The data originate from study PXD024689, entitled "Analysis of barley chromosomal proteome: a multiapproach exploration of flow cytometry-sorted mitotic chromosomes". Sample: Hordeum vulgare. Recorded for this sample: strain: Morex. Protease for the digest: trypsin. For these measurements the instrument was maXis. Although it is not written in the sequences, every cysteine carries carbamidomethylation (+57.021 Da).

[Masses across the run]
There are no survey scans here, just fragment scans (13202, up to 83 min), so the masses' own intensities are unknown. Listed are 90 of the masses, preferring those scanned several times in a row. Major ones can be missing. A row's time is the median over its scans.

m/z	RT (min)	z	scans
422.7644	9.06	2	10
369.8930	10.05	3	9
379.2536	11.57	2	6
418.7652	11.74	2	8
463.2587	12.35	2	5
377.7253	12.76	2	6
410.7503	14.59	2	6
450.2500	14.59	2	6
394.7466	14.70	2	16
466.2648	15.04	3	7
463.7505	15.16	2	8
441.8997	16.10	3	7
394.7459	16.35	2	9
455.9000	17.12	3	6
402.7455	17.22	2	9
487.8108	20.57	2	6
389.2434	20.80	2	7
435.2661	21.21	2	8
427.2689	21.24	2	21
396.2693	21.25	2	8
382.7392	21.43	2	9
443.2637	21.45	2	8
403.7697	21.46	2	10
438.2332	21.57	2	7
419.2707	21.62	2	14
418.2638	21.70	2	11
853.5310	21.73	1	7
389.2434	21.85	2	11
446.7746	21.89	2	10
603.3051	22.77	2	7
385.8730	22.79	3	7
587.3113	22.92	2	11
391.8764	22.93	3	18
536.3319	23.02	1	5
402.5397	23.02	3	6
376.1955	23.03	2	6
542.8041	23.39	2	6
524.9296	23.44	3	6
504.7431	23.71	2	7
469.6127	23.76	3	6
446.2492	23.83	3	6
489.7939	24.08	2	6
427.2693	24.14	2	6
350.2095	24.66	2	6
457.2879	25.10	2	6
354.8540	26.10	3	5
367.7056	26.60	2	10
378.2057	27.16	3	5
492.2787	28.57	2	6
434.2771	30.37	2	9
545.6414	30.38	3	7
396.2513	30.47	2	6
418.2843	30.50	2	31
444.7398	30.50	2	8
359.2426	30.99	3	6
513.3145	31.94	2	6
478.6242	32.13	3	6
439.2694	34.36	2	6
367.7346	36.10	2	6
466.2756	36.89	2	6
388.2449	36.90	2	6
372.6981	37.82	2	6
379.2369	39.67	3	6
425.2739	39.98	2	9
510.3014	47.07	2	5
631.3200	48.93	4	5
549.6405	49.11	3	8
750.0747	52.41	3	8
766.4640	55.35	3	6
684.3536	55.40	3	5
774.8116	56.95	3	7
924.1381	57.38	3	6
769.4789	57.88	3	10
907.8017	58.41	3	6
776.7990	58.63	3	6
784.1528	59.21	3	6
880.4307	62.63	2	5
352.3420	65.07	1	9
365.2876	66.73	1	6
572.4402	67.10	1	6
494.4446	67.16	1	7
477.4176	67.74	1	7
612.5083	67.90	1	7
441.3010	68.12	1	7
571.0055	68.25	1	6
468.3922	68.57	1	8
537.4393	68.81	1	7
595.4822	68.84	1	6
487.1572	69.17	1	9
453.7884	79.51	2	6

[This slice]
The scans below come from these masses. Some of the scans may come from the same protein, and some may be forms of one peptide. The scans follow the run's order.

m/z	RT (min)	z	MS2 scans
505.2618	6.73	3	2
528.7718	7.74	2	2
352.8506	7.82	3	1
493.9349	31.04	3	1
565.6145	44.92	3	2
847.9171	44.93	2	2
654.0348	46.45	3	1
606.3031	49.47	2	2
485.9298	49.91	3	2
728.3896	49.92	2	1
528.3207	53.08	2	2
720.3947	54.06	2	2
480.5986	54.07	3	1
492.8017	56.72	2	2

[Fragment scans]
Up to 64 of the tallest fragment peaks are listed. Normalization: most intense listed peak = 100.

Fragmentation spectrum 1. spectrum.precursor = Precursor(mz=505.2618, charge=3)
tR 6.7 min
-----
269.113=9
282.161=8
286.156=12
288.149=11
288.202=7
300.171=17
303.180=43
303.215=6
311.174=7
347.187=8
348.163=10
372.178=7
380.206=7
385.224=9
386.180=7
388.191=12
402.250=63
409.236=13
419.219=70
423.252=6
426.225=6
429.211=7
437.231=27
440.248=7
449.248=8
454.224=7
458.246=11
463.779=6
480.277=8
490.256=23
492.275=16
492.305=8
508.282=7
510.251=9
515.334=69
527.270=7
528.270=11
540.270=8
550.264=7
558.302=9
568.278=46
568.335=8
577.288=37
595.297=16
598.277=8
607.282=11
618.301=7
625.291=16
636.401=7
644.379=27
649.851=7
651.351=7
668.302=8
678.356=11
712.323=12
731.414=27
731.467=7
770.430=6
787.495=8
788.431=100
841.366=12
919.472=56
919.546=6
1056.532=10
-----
Peak labels: [(303.180, "y2 +QR"), (402.250, "y3 +V"), (515.334, "y4 +L"), (644.379, "y5 +E"), (731.414, "y6 +S"), (788.431, "y7 +G"), (919.472, "y8 +M"), (1056.532, "y9 +H"), (649.851, "y12++ +GGK"), (678.356, "y13++ +G"), (458.246, "b6"), (595.297, "b7 +H"), (286.156, "y2-NH3"), (385.224, "y3-NH3"), (770.430, "y7-H2O"), (577.288, "b7-H2O"), (300.171, "internal-GGGK"), (380.206, "internal-GGKH"), (454.224, "internal-GKHM")]
Proposed sequence: SAGGGKHMGSELVQR
Confidence in the match: confident, 99%
Could also be: none
Source protein: mitochondrial processing peptidase (LOC123449334, A0A8I7B7H8)

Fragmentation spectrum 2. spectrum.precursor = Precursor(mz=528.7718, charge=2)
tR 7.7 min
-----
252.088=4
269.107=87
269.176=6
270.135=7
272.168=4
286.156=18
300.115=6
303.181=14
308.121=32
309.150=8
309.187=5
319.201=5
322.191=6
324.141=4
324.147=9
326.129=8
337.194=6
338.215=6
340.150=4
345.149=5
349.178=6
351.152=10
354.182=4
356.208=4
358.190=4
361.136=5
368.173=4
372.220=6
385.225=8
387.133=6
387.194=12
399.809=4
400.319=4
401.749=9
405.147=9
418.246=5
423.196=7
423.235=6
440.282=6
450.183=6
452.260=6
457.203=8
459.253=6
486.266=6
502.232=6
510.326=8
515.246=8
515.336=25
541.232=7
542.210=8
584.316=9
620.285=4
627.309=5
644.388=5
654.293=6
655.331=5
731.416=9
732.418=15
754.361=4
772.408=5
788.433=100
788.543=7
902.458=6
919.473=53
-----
Relative to scan 1, this peptide measures about 457.23 Da lighter. The peaks in common include scan 1's y2, y4, y5, y6, y7 and y8.
Peak labels: [(303.181, "y2 +QR"), (515.336, "y4 +LV"), (644.388, "y5 +E"), (731.416, "y6 +S"), (788.433, "y7 +G"), (919.473, "y8 +M"), (269.107, "b2 +HM"), (326.129, "b3 +G"), (542.210, "b5 +SE"), (754.361, "b7 +LV"), (286.156, "y2-NH3"), (385.225, "y3-NH3"), (902.458, "y8-NH3"), (308.121, "b3-H2O"), (405.147, "internal-MGSE")]
Proposed sequence: HMGSELVQR
Confidence in the match: confident, 99%
Could also be: none
Source protein: mitochondrial processing peptidase (LOC123449334, A0A8I7B7H8)

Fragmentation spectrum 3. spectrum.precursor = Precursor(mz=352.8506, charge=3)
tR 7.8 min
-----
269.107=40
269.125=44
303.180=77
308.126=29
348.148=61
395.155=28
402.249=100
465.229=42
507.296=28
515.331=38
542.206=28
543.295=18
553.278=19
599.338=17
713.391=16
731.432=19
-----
Same neutral mass as scan 2, at another charge and at about the same time. Recurring here: scan 2's b2, b5, y2 and y4.
Peak labels: [(303.180, "y2 +QR"), (402.249, "y3 +V"), (515.331, "y4 +L"), (269.107, "b2 +HM"), (542.206, "b5 +GSE"), (713.391, "y6-H2O"), (395.155, "b4-H2O")]
Proposed sequence: HMGSELVQR
Confidence in the match: confident, 99%
Could also be: none
Source protein: mitochondrial processing peptidase (LOC123449334, A0A8I7B7H8)

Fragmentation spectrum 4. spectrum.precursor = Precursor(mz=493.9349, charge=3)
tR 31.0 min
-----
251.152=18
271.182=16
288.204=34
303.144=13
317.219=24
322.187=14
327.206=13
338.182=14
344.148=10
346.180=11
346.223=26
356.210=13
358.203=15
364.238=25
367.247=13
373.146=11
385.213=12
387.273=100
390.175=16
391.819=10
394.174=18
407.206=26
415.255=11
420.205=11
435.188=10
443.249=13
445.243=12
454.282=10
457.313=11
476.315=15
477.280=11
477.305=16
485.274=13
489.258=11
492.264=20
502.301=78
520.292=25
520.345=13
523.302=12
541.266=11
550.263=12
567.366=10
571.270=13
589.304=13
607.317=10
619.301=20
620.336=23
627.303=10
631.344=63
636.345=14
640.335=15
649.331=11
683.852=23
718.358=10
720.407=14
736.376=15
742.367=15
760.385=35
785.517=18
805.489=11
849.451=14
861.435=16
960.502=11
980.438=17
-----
Peak labels: [(288.204, "y2 +IR"), (387.273, "y3 +V"), (502.301, "y4 +D"), (631.344, "y5 +E"), (760.385, "y6 +E"), (861.435, "y7 +T"), (960.502, "y8 +V"), (640.335, "y10++ +YR"), (683.852, "y11++ +S"), (520.292, "b4"), (720.407, "b6 +VT"), (849.451, "b7 +E"), (485.274, "y4-NH3"), (346.180, "b3-H2O"), (344.148, "internal-EDV"), (407.206, "internal-SYR")]
Proposed sequence: LSYRVTEEDVIR
Confidence in the match: confident, 99%
Could also be: none
Source protein: mitochondrial processing peptidase (LOC123449334, A0A8I7B7H8)

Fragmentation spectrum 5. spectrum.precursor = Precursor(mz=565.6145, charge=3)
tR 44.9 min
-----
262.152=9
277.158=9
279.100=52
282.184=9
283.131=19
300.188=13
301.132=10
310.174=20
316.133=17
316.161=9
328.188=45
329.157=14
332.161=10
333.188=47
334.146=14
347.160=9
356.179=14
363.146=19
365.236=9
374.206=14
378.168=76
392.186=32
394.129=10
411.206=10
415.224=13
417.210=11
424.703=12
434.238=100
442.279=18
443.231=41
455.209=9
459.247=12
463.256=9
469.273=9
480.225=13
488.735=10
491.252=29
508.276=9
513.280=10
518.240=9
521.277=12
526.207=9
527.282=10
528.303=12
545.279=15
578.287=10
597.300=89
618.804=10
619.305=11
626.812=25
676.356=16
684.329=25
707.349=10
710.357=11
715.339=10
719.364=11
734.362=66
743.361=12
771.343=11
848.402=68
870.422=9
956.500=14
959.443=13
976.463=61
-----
Peak labels: [(262.152, "y2 +SR"), (333.188, "y3 +A"), (434.238, "y4 +T"), (597.300, "y5 +Y"), (734.362, "y6 +H"), (848.402, "y7 +N"), (424.703, "y7++"), (976.463, "y8 +Q"), (488.735, "y8++"), (545.279, "y9++ +I"), (626.812, "y10++ +Y"), (684.329, "y11++ +D"), (328.188, "b3 +DLV"), (719.364, "b6 +DYI"), (316.161, "y3-NH3"), (417.210, "y4-NH3"), (959.443, "y8-NH3"), (480.225, "y8-NH3++"), (310.174, "b3-H2O"), (300.188, "a3"), (277.158, "internal-YI"), (279.100, "internal-DY"), (301.132, "internal-HY"), (378.168, "internal-VDY"), (392.186, "internal-DYI"), (491.252, "internal-LVDY")]
Proposed sequence: DLVDYIQNHYTASR
Confidence in the match: confident, 99%
Could also be: none
Source protein: mitochondrial processing peptidase (LOC123449334, A0A8I7B7H8)

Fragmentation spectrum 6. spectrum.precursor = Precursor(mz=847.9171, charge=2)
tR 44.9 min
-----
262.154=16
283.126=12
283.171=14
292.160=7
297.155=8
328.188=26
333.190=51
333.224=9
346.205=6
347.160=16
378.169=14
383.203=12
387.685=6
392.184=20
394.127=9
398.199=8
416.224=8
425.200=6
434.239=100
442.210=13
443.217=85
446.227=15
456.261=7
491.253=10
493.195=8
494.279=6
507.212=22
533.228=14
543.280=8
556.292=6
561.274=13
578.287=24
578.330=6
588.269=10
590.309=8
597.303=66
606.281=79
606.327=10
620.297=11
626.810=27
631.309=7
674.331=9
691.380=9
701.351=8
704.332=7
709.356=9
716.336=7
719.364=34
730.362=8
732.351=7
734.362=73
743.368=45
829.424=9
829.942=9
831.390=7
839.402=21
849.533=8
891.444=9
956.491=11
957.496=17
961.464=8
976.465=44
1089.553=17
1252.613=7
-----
The same neutral mass as scan 5, in a different charge state and at about the same time. The peaks in common include scan 5's b6, y2, y3, y4, y5, y6, y8 and y10++.
Peak labels: [(262.154, "y2 +SR"), (333.190, "y3 +A"), (434.239, "y4 +T"), (597.303, "y5 +Y"), (734.362, "y6 +H"), (976.465, "y8 +QN"), (1089.553, "y9 +I"), (1252.613, "y10 +Y"), (626.810, "y10++"), (328.188, "b3 +DLV"), (443.217, "b4 +D"), (606.281, "b5 +Y"), (719.364, "b6 +I"), (961.464, "b8 +QN"), (416.224, "y4-H2O"), (588.269, "b5-H2O"), (701.351, "b6-H2O"), (578.287, "a5"), (839.402, "prec-NH3++"), (378.169, "internal-VDY"), (392.184, "internal-DYI"), (491.253, "internal-LVDY")]
Proposed sequence: DLVDYIQNHYTASR
Confidence in the match: confident, 99%
Could also be: none
Source protein: mitochondrial processing peptidase (LOC123449334, A0A8I7B7H8)

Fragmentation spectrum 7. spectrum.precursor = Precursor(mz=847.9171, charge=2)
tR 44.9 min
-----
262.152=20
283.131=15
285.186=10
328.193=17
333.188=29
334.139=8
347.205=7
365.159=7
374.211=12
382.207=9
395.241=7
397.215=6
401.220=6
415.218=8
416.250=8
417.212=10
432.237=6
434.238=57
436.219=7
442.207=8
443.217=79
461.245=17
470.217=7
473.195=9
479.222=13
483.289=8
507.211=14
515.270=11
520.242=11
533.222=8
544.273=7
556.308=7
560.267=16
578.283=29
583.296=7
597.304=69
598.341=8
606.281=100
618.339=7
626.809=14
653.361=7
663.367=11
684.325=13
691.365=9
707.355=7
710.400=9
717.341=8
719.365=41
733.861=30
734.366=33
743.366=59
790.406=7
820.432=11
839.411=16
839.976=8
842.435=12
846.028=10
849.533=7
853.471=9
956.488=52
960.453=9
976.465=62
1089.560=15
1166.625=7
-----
The same precursor as scan 6 and at about the same time. Recurring here: that scan's y2, y3, y4, y5, y6, y8, y9 and y10++.
Peak labels: [(262.152, "y2 +SR"), (333.188, "y3 +A"), (434.238, "y4 +T"), (597.304, "y5 +Y"), (734.366, "y6 +H"), (976.465, "y8 +QN"), (1089.560, "y9 +I"), (626.809, "y10++ +Y"), (684.325, "y11++ +D"), (733.861, "y12++ +V"), (790.406, "y13++ +L"), (328.193, "b3 +DLV"), (443.217, "b4 +D"), (606.281, "b5 +Y"), (719.365, "b6 +I"), (717.341, "b12++"), (417.212, "y4-NH3"), (578.283, "a5"), (839.411, "prec-NH3++"), (520.242, "internal-DYIQ")]
Proposed sequence: DLVDYIQNHYTASR
Confidence in the match: confident, 99%
Could also be: none
Source protein: mitochondrial processing peptidase (LOC123449334, A0A8I7B7H8)

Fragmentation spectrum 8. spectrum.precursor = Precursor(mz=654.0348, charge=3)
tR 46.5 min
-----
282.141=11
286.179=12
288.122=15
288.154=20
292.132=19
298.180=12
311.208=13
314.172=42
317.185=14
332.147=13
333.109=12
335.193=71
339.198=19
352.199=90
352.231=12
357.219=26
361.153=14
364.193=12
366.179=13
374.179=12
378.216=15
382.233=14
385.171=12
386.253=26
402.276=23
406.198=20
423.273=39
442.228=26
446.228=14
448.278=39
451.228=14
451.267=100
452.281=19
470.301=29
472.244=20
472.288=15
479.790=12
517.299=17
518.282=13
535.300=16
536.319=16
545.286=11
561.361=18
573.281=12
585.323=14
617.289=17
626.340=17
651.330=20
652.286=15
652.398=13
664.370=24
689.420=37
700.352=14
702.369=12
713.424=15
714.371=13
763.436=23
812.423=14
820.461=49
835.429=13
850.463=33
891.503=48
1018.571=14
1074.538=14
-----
Peak labels: [(335.193, "y3 +STK"), (448.278, "y4 +L"), (561.361, "y5 +L"), (689.420, "y6 +Q"), (820.461, "y7 +M"), (891.503, "y8 +A"), (357.219, "b3 +KVE"), (470.301, "b4 +I"), (585.323, "b5 +D"), (713.424, "b6 +K"), (535.300, "b9++ +DLQ"), (317.185, "y3-H2O"), (339.198, "b3-H2O"), (452.281, "b4-H2O"), (472.244, "internal-IDKD")]
Proposed sequence: KVEIDKDLQAMQLLSTK
Confidence in the match: confident, 99%
Could also be: none
Source protein: Hyaluronan/mRNA-binding protein domain-containing protein (LOC123448634, A0A8I6WXD1)

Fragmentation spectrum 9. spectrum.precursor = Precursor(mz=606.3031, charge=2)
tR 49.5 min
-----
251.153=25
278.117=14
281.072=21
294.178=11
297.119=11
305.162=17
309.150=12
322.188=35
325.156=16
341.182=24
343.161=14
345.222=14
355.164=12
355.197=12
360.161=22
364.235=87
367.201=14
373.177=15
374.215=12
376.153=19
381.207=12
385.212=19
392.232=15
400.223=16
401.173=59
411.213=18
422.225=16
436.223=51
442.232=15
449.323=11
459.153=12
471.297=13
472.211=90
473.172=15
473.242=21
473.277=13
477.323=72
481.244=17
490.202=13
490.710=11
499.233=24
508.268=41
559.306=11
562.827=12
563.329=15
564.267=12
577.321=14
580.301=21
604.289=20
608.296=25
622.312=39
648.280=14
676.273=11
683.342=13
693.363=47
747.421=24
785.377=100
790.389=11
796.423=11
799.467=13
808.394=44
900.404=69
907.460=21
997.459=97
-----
Peak labels: [(322.188, "y2 +FR"), (508.268, "y3 +W"), (622.312, "y4 +N"), (785.377, "y5 +Y"), (900.404, "y6 +D"), (997.459, "y7 +P"), (499.233, "y7++"), (305.162, "y2-NH3"), (294.178, "b3-H2O"), (376.153, "internal-PDY"), (676.273, "internal-PDYNW")]
Proposed sequence: TLPDYNWFR
Confidence in the match: probable, 95%
Could also be: none
Source protein: mitochondrial processing peptidase (LOC123449334, A0A8I7B7H8)

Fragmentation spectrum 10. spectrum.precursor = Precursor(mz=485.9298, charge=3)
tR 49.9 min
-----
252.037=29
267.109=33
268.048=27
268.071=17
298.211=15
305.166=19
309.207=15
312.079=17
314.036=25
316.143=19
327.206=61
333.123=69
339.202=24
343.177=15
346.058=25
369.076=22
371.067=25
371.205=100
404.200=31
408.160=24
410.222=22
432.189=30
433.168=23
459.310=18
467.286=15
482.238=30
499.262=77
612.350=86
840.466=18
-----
Peak labels: [(371.205, "y3 +HSK"), (499.262, "y4 +Q"), (612.350, "y5 +L"), (840.466, "y7 +DI"), (333.123, "b3 +AM[+15.9949]N"), (432.189, "b4 +V"), (482.238, "y4-NH3"), (404.200, "a4"), (327.206, "internal-NVL")]
Proposed sequence: AM[+15.9949]NVLADILQHSK
Confidence in the match: confident, 99%
Could also be: none
Source protein: mitochondrial processing peptidase (LOC123449334, A0A8I7B7H8)

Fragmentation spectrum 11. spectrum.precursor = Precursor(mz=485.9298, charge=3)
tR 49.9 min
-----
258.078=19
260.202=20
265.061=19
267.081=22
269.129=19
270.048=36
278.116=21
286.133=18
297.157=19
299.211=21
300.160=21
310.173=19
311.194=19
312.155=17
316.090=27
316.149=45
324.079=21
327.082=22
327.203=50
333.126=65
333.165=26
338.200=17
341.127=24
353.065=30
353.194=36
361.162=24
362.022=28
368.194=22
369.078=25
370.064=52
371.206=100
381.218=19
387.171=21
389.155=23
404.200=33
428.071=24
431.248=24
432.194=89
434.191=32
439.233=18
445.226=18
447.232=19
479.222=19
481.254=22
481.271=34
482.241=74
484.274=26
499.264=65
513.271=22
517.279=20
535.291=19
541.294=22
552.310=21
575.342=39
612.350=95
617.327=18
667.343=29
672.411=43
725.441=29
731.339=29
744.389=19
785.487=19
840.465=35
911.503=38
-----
The same precursor as scan 10 and at about the same time. The peaks in common include scan 10's b3, b4, y3, y4, y5 and y7.
Peak labels: [(371.206, "y3 +HSK"), (499.264, "y4 +Q"), (612.350, "y5 +L"), (725.441, "y6 +I"), (840.465, "y7 +D"), (911.503, "y8 +A"), (333.126, "b3 +AM[+15.9949]N"), (432.194, "b4 +V"), (731.339, "b7 +LAD"), (353.194, "y3-H2O"), (481.254, "y4-H2O"), (482.241, "y4-NH3"), (368.194, "b4-CH4SO"), (667.343, "b7-CH4SO"), (404.200, "a4"), (300.160, "internal-LAD"), (327.203, "internal-NVL")]
Proposed sequence: AM[+15.9949]NVLADILQHSK
Confidence in the match: confident, 99%
Could also be: none
Source protein: mitochondrial processing peptidase (LOC123449334, A0A8I7B7H8)

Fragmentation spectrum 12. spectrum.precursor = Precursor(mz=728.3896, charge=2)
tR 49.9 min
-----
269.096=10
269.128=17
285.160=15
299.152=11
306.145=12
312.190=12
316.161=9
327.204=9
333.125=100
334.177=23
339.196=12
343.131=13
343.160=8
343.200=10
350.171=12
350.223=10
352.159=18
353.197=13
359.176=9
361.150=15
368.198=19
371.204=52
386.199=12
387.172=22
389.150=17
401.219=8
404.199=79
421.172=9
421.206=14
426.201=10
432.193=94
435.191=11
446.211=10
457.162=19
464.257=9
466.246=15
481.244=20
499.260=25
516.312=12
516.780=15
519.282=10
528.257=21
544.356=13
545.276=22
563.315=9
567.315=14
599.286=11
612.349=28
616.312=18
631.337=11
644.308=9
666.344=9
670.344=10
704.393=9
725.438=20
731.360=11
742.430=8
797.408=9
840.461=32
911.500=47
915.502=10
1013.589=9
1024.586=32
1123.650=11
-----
Same neutral mass as scan 10, at another charge and at about the same time. Recurring here: that scan's b3, b4, y3, y4, y5 and y7.
Peak labels: [(371.204, "y3 +HSK"), (499.260, "y4 +Q"), (612.349, "y5 +L"), (725.438, "y6 +I"), (840.461, "y7 +D"), (911.500, "y8 +A"), (1024.586, "y9 +L"), (1123.650, "y10 +V"), (333.125, "b3 +AM[+15.9949]N"), (432.193, "b4 +V"), (545.276, "b5 +L"), (616.312, "b6 +A"), (353.197, "y3-H2O"), (269.128, "b3-CH4SO"), (528.257, "b5-NH3"), (599.286, "b6-NH3"), (404.199, "a4"), (327.204, "internal-NVL"), (466.246, "internal-LQHS")]
Proposed sequence: AM[+15.9949]NVLADILQHSK
Confidence in the match: confident, 99%
Could also be: none
Source protein: mitochondrial processing peptidase (LOC123449334, A0A8I7B7H8)

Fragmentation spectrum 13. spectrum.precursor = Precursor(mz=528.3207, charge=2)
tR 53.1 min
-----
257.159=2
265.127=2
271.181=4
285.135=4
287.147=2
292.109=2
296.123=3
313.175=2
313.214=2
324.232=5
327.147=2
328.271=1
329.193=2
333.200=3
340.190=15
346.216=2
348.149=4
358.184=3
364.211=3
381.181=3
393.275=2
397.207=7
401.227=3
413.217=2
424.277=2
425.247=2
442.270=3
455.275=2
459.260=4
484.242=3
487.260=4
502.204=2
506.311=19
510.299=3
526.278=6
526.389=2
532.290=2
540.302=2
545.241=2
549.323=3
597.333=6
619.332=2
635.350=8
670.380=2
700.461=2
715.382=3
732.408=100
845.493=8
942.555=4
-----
Peak labels: [(506.311, "y4"), (635.350, "y5 +E"), (732.408, "y6 +P"), (845.493, "y7 +I"), (942.555, "y8 +P"), (324.232, "b3 +IPI"), (715.382, "y6-NH3"), (340.190, "internal-IPE"), (487.260, "internal-PELF")]
Proposed sequence: IPIPELFAR
Confidence in the match: confident, 99%
Could also be: none
Source protein: mitochondrial processing peptidase (LOC123449334, A0A8I7B7H8)

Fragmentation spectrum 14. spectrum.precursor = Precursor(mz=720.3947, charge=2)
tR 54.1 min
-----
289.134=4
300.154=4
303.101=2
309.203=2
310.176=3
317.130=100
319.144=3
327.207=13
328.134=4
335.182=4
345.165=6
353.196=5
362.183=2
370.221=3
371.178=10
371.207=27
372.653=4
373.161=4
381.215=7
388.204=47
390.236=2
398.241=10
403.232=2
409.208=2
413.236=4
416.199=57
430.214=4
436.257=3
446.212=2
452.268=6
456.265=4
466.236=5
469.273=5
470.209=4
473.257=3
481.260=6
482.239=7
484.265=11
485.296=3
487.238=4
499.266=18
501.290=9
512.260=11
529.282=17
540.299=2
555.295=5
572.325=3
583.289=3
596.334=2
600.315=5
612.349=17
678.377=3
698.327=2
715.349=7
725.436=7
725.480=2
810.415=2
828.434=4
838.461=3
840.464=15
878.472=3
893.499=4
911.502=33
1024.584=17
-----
Compared with scan 12, this peptide measures about 15.99 Da lighter. Recurring here: that scan's y3, y4, y5, y6, y7, y8 and y9. Moved by the same mass: that scan's b3 to 317.130, b4 to 416.199, b5 to 529.282, b6 to 600.315.
Peak labels: [(371.207, "y3 +HSK"), (499.266, "y4 +Q"), (612.349, "y5 +L"), (725.436, "y6 +I"), (840.464, "y7 +D"), (911.502, "y8 +A"), (1024.584, "y9 +L"), (317.130, "b3 +AMN"), (416.199, "b4 +V"), (529.282, "b5 +L"), (600.315, "b6 +A"), (715.349, "b7 +D"), (828.434, "b8 +I"), (353.196, "y3-H2O"), (481.260, "y4-H2O"), (482.239, "y4-NH3"), (512.260, "b5-NH3"), (583.289, "b6-NH3"), (698.327, "b7-NH3"), (810.415, "b8-H2O"), (289.134, "a3"), (388.204, "a4"), (501.290, "a5"), (572.325, "a6"), (327.207, "internal-NVL"), (398.241, "internal-NVLA")]
Proposed sequence: AMNVLADILQHSK
Confidence in the match: confident, 99%
Could also be: none
Source protein: mitochondrial processing peptidase (LOC123449334, A0A8I7B7H8)

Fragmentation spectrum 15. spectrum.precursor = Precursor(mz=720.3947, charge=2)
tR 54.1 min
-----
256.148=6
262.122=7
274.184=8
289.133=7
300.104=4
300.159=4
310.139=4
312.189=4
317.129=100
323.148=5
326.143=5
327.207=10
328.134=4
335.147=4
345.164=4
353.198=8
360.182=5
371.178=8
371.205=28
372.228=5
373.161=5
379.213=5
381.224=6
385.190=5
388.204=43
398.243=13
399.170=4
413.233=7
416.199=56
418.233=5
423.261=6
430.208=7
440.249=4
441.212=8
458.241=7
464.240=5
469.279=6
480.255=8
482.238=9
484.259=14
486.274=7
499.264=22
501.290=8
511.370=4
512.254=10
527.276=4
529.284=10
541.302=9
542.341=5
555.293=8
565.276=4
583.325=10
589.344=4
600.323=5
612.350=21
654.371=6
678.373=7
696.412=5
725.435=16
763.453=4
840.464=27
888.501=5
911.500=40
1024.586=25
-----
The same precursor as scan 14 and at about the same time. Shared peaks include that scan's b6, y3, y4, y5, y6, y7, y8 and y9.
Peak labels: [(371.205, "y3 +HSK"), (499.264, "y4 +Q"), (612.350, "y5 +L"), (725.435, "y6 +I"), (840.464, "y7 +D"), (911.500, "y8 +A"), (1024.586, "y9 +L"), (317.129, "b3 +AMN"), (416.199, "b4 +V"), (529.284, "b5 +L"), (600.323, "b6 +A"), (353.198, "y3-H2O"), (482.238, "y4-NH3"), (300.104, "b3-NH3"), (399.170, "b4-NH3"), (512.254, "b5-NH3"), (289.133, "a3"), (388.204, "a4"), (501.290, "a5"), (300.159, "internal-LAD"), (327.207, "internal-NVL"), (379.213, "internal-LQH"), (398.243, "internal-NVLA")]
Proposed sequence: AMNVLADILQHSK
Confidence in the match: confident, 99%
Could also be: none
Source protein: mitochondrial processing peptidase (LOC123449334, A0A8I7B7H8)

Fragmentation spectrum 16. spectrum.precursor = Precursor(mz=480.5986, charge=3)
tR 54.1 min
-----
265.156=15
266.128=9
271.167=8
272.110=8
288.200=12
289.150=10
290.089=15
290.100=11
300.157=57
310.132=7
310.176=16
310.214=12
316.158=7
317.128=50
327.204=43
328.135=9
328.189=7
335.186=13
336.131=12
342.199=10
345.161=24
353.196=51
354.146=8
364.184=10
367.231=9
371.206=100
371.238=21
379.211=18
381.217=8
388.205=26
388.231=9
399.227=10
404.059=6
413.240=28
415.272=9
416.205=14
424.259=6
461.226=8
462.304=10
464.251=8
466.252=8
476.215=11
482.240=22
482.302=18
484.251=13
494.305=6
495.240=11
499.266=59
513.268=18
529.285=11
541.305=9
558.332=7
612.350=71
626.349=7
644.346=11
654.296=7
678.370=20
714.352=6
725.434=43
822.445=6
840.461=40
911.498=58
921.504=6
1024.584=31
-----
The same neutral mass as scan 14, at another charge and at about the same time. The peaks in common include scan 14's b5, y3, y4, y5, y6, y7, y8 and y9.
Peak labels: [(371.206, "y3 +HSK"), (499.266, "y4 +Q"), (612.350, "y5 +L"), (725.434, "y6 +I"), (840.461, "y7 +D"), (911.498, "y8 +A"), (1024.584, "y9 +L"), (413.240, "y11+++ +NV"), (317.128, "b3 +AMN"), (529.285, "b5 +VL"), (353.196, "y3-H2O"), (482.240, "y4-NH3"), (822.445, "y7-H2O"), (266.128, "internal-QH"), (300.157, "internal-LAD"), (327.204, "internal-NVL"), (345.161, "internal-MNV"), (379.211, "internal-LQH"), (399.227, "internal-VLAD")]
Proposed sequence: AMNVLADILQHSK
Confidence in the match: confident, 99%
Could also be: none
Source protein: mitochondrial processing peptidase (LOC123449334, A0A8I7B7H8)

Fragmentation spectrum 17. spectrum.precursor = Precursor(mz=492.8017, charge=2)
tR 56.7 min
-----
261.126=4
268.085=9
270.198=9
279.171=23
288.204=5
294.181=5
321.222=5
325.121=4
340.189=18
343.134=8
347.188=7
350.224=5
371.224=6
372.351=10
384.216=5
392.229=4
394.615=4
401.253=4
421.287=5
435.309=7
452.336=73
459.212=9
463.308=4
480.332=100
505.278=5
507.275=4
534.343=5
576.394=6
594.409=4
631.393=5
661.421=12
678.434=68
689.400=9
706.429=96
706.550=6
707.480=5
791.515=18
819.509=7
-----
Peak labels: [(279.171, "y2 +LF"), (480.332, "b4"), (706.429, "b6 +PE"), (819.509, "b7 +L"), (350.224, "b3-NH3"), (463.308, "b4-NH3"), (689.400, "b6-NH3"), (401.253, "b7-H2O++"), (452.336, "a4"), (678.434, "a6"), (791.515, "a7"), (340.189, "internal-IPE")]
Proposed sequence: RIPIPELF
Confidence in the match: possible, 45%
Could also be: none
Source protein: mitochondrial processing peptidase (LOC123449334, A0A8I7B7H8), if the peptide is right

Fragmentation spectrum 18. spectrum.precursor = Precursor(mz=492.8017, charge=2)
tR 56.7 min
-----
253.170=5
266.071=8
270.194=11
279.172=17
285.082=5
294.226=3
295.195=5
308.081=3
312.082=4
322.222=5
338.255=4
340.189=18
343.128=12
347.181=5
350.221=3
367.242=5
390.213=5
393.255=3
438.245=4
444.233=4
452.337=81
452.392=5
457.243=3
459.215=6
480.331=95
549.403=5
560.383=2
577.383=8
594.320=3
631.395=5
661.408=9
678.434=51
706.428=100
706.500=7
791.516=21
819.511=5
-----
Peak labels: [(279.172, "y2 +LF"), (270.194, "b2 +RI"), (367.242, "b3 +P"), (480.331, "b4 +I"), (577.383, "b5 +P"), (706.428, "b6 +E"), (819.511, "b7 +L"), (253.170, "b2-NH3"), (350.221, "b3-NH3"), (452.337, "a4"), (678.434, "a6"), (791.516, "a7"), (340.189, "internal-IPE")]
Proposed sequence: RIPIPELF
Confidence in the match: confident, 99%
Could also be: none
Source protein: mitochondrial processing peptidase (LOC123449334, A0A8I7B7H8)

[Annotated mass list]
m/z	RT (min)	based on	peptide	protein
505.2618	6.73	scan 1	SAGGGKHMGSELVQR	mitochondrial processing peptidase (A0A8I7B7H8)
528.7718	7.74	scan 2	HMGSELVQR	mitochondrial processing peptidase (A0A8I7B7H8)
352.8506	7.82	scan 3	HMGSELVQR	mitochondrial processing peptidase (A0A8I7B7H8)
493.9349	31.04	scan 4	LSYRVTEEDVIR	mitochondrial processing peptidase (A0A8I7B7H8)
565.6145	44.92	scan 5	DLVDYIQNHYTASR	mitochondrial processing peptidase (A0A8I7B7H8)
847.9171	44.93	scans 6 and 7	DLVDYIQNHYTASR	mitochondrial processing peptidase (A0A8I7B7H8)
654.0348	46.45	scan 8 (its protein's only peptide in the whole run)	KVEIDKDLQAMQLLSTK	Hyaluronan/mRNA-binding protein domain-containing protein (A0A8I6WXD1) (rests on one peptide)
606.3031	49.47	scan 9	TLPDYNWFR	mitochondrial processing peptidase (A0A8I7B7H8)
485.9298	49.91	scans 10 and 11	AM[+15.9949]NVLADILQHSK	mitochondrial processing peptidase (A0A8I7B7H8)
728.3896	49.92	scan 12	AM[+15.9949]NVLADILQHSK	mitochondrial processing peptidase (A0A8I7B7H8)
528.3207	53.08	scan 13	IPIPELFAR	mitochondrial processing peptidase (A0A8I7B7H8)
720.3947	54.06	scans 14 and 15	AMNVLADILQHSK	mitochondrial processing peptidase (A0A8I7B7H8)
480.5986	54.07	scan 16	AMNVLADILQHSK	mitochondrial processing peptidase (A0A8I7B7H8)
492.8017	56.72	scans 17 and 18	RIPIPELF	mitochondrial processing peptidase (A0A8I7B7H8)

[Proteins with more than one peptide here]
- Scans 1, 2, 3, 4, 5, 6, 7, 9, 10, 11, 12, 13, 14, 15, 16 and 18: 8 peptides of mitochondrial processing peptidase (LOC123449334, A0A8I7B7H8). These scans cover residues 192-204, 264-277, 367-381, 429-440, 473-482 and 514-522 of its 530 residues. Scan 17 may belong here too.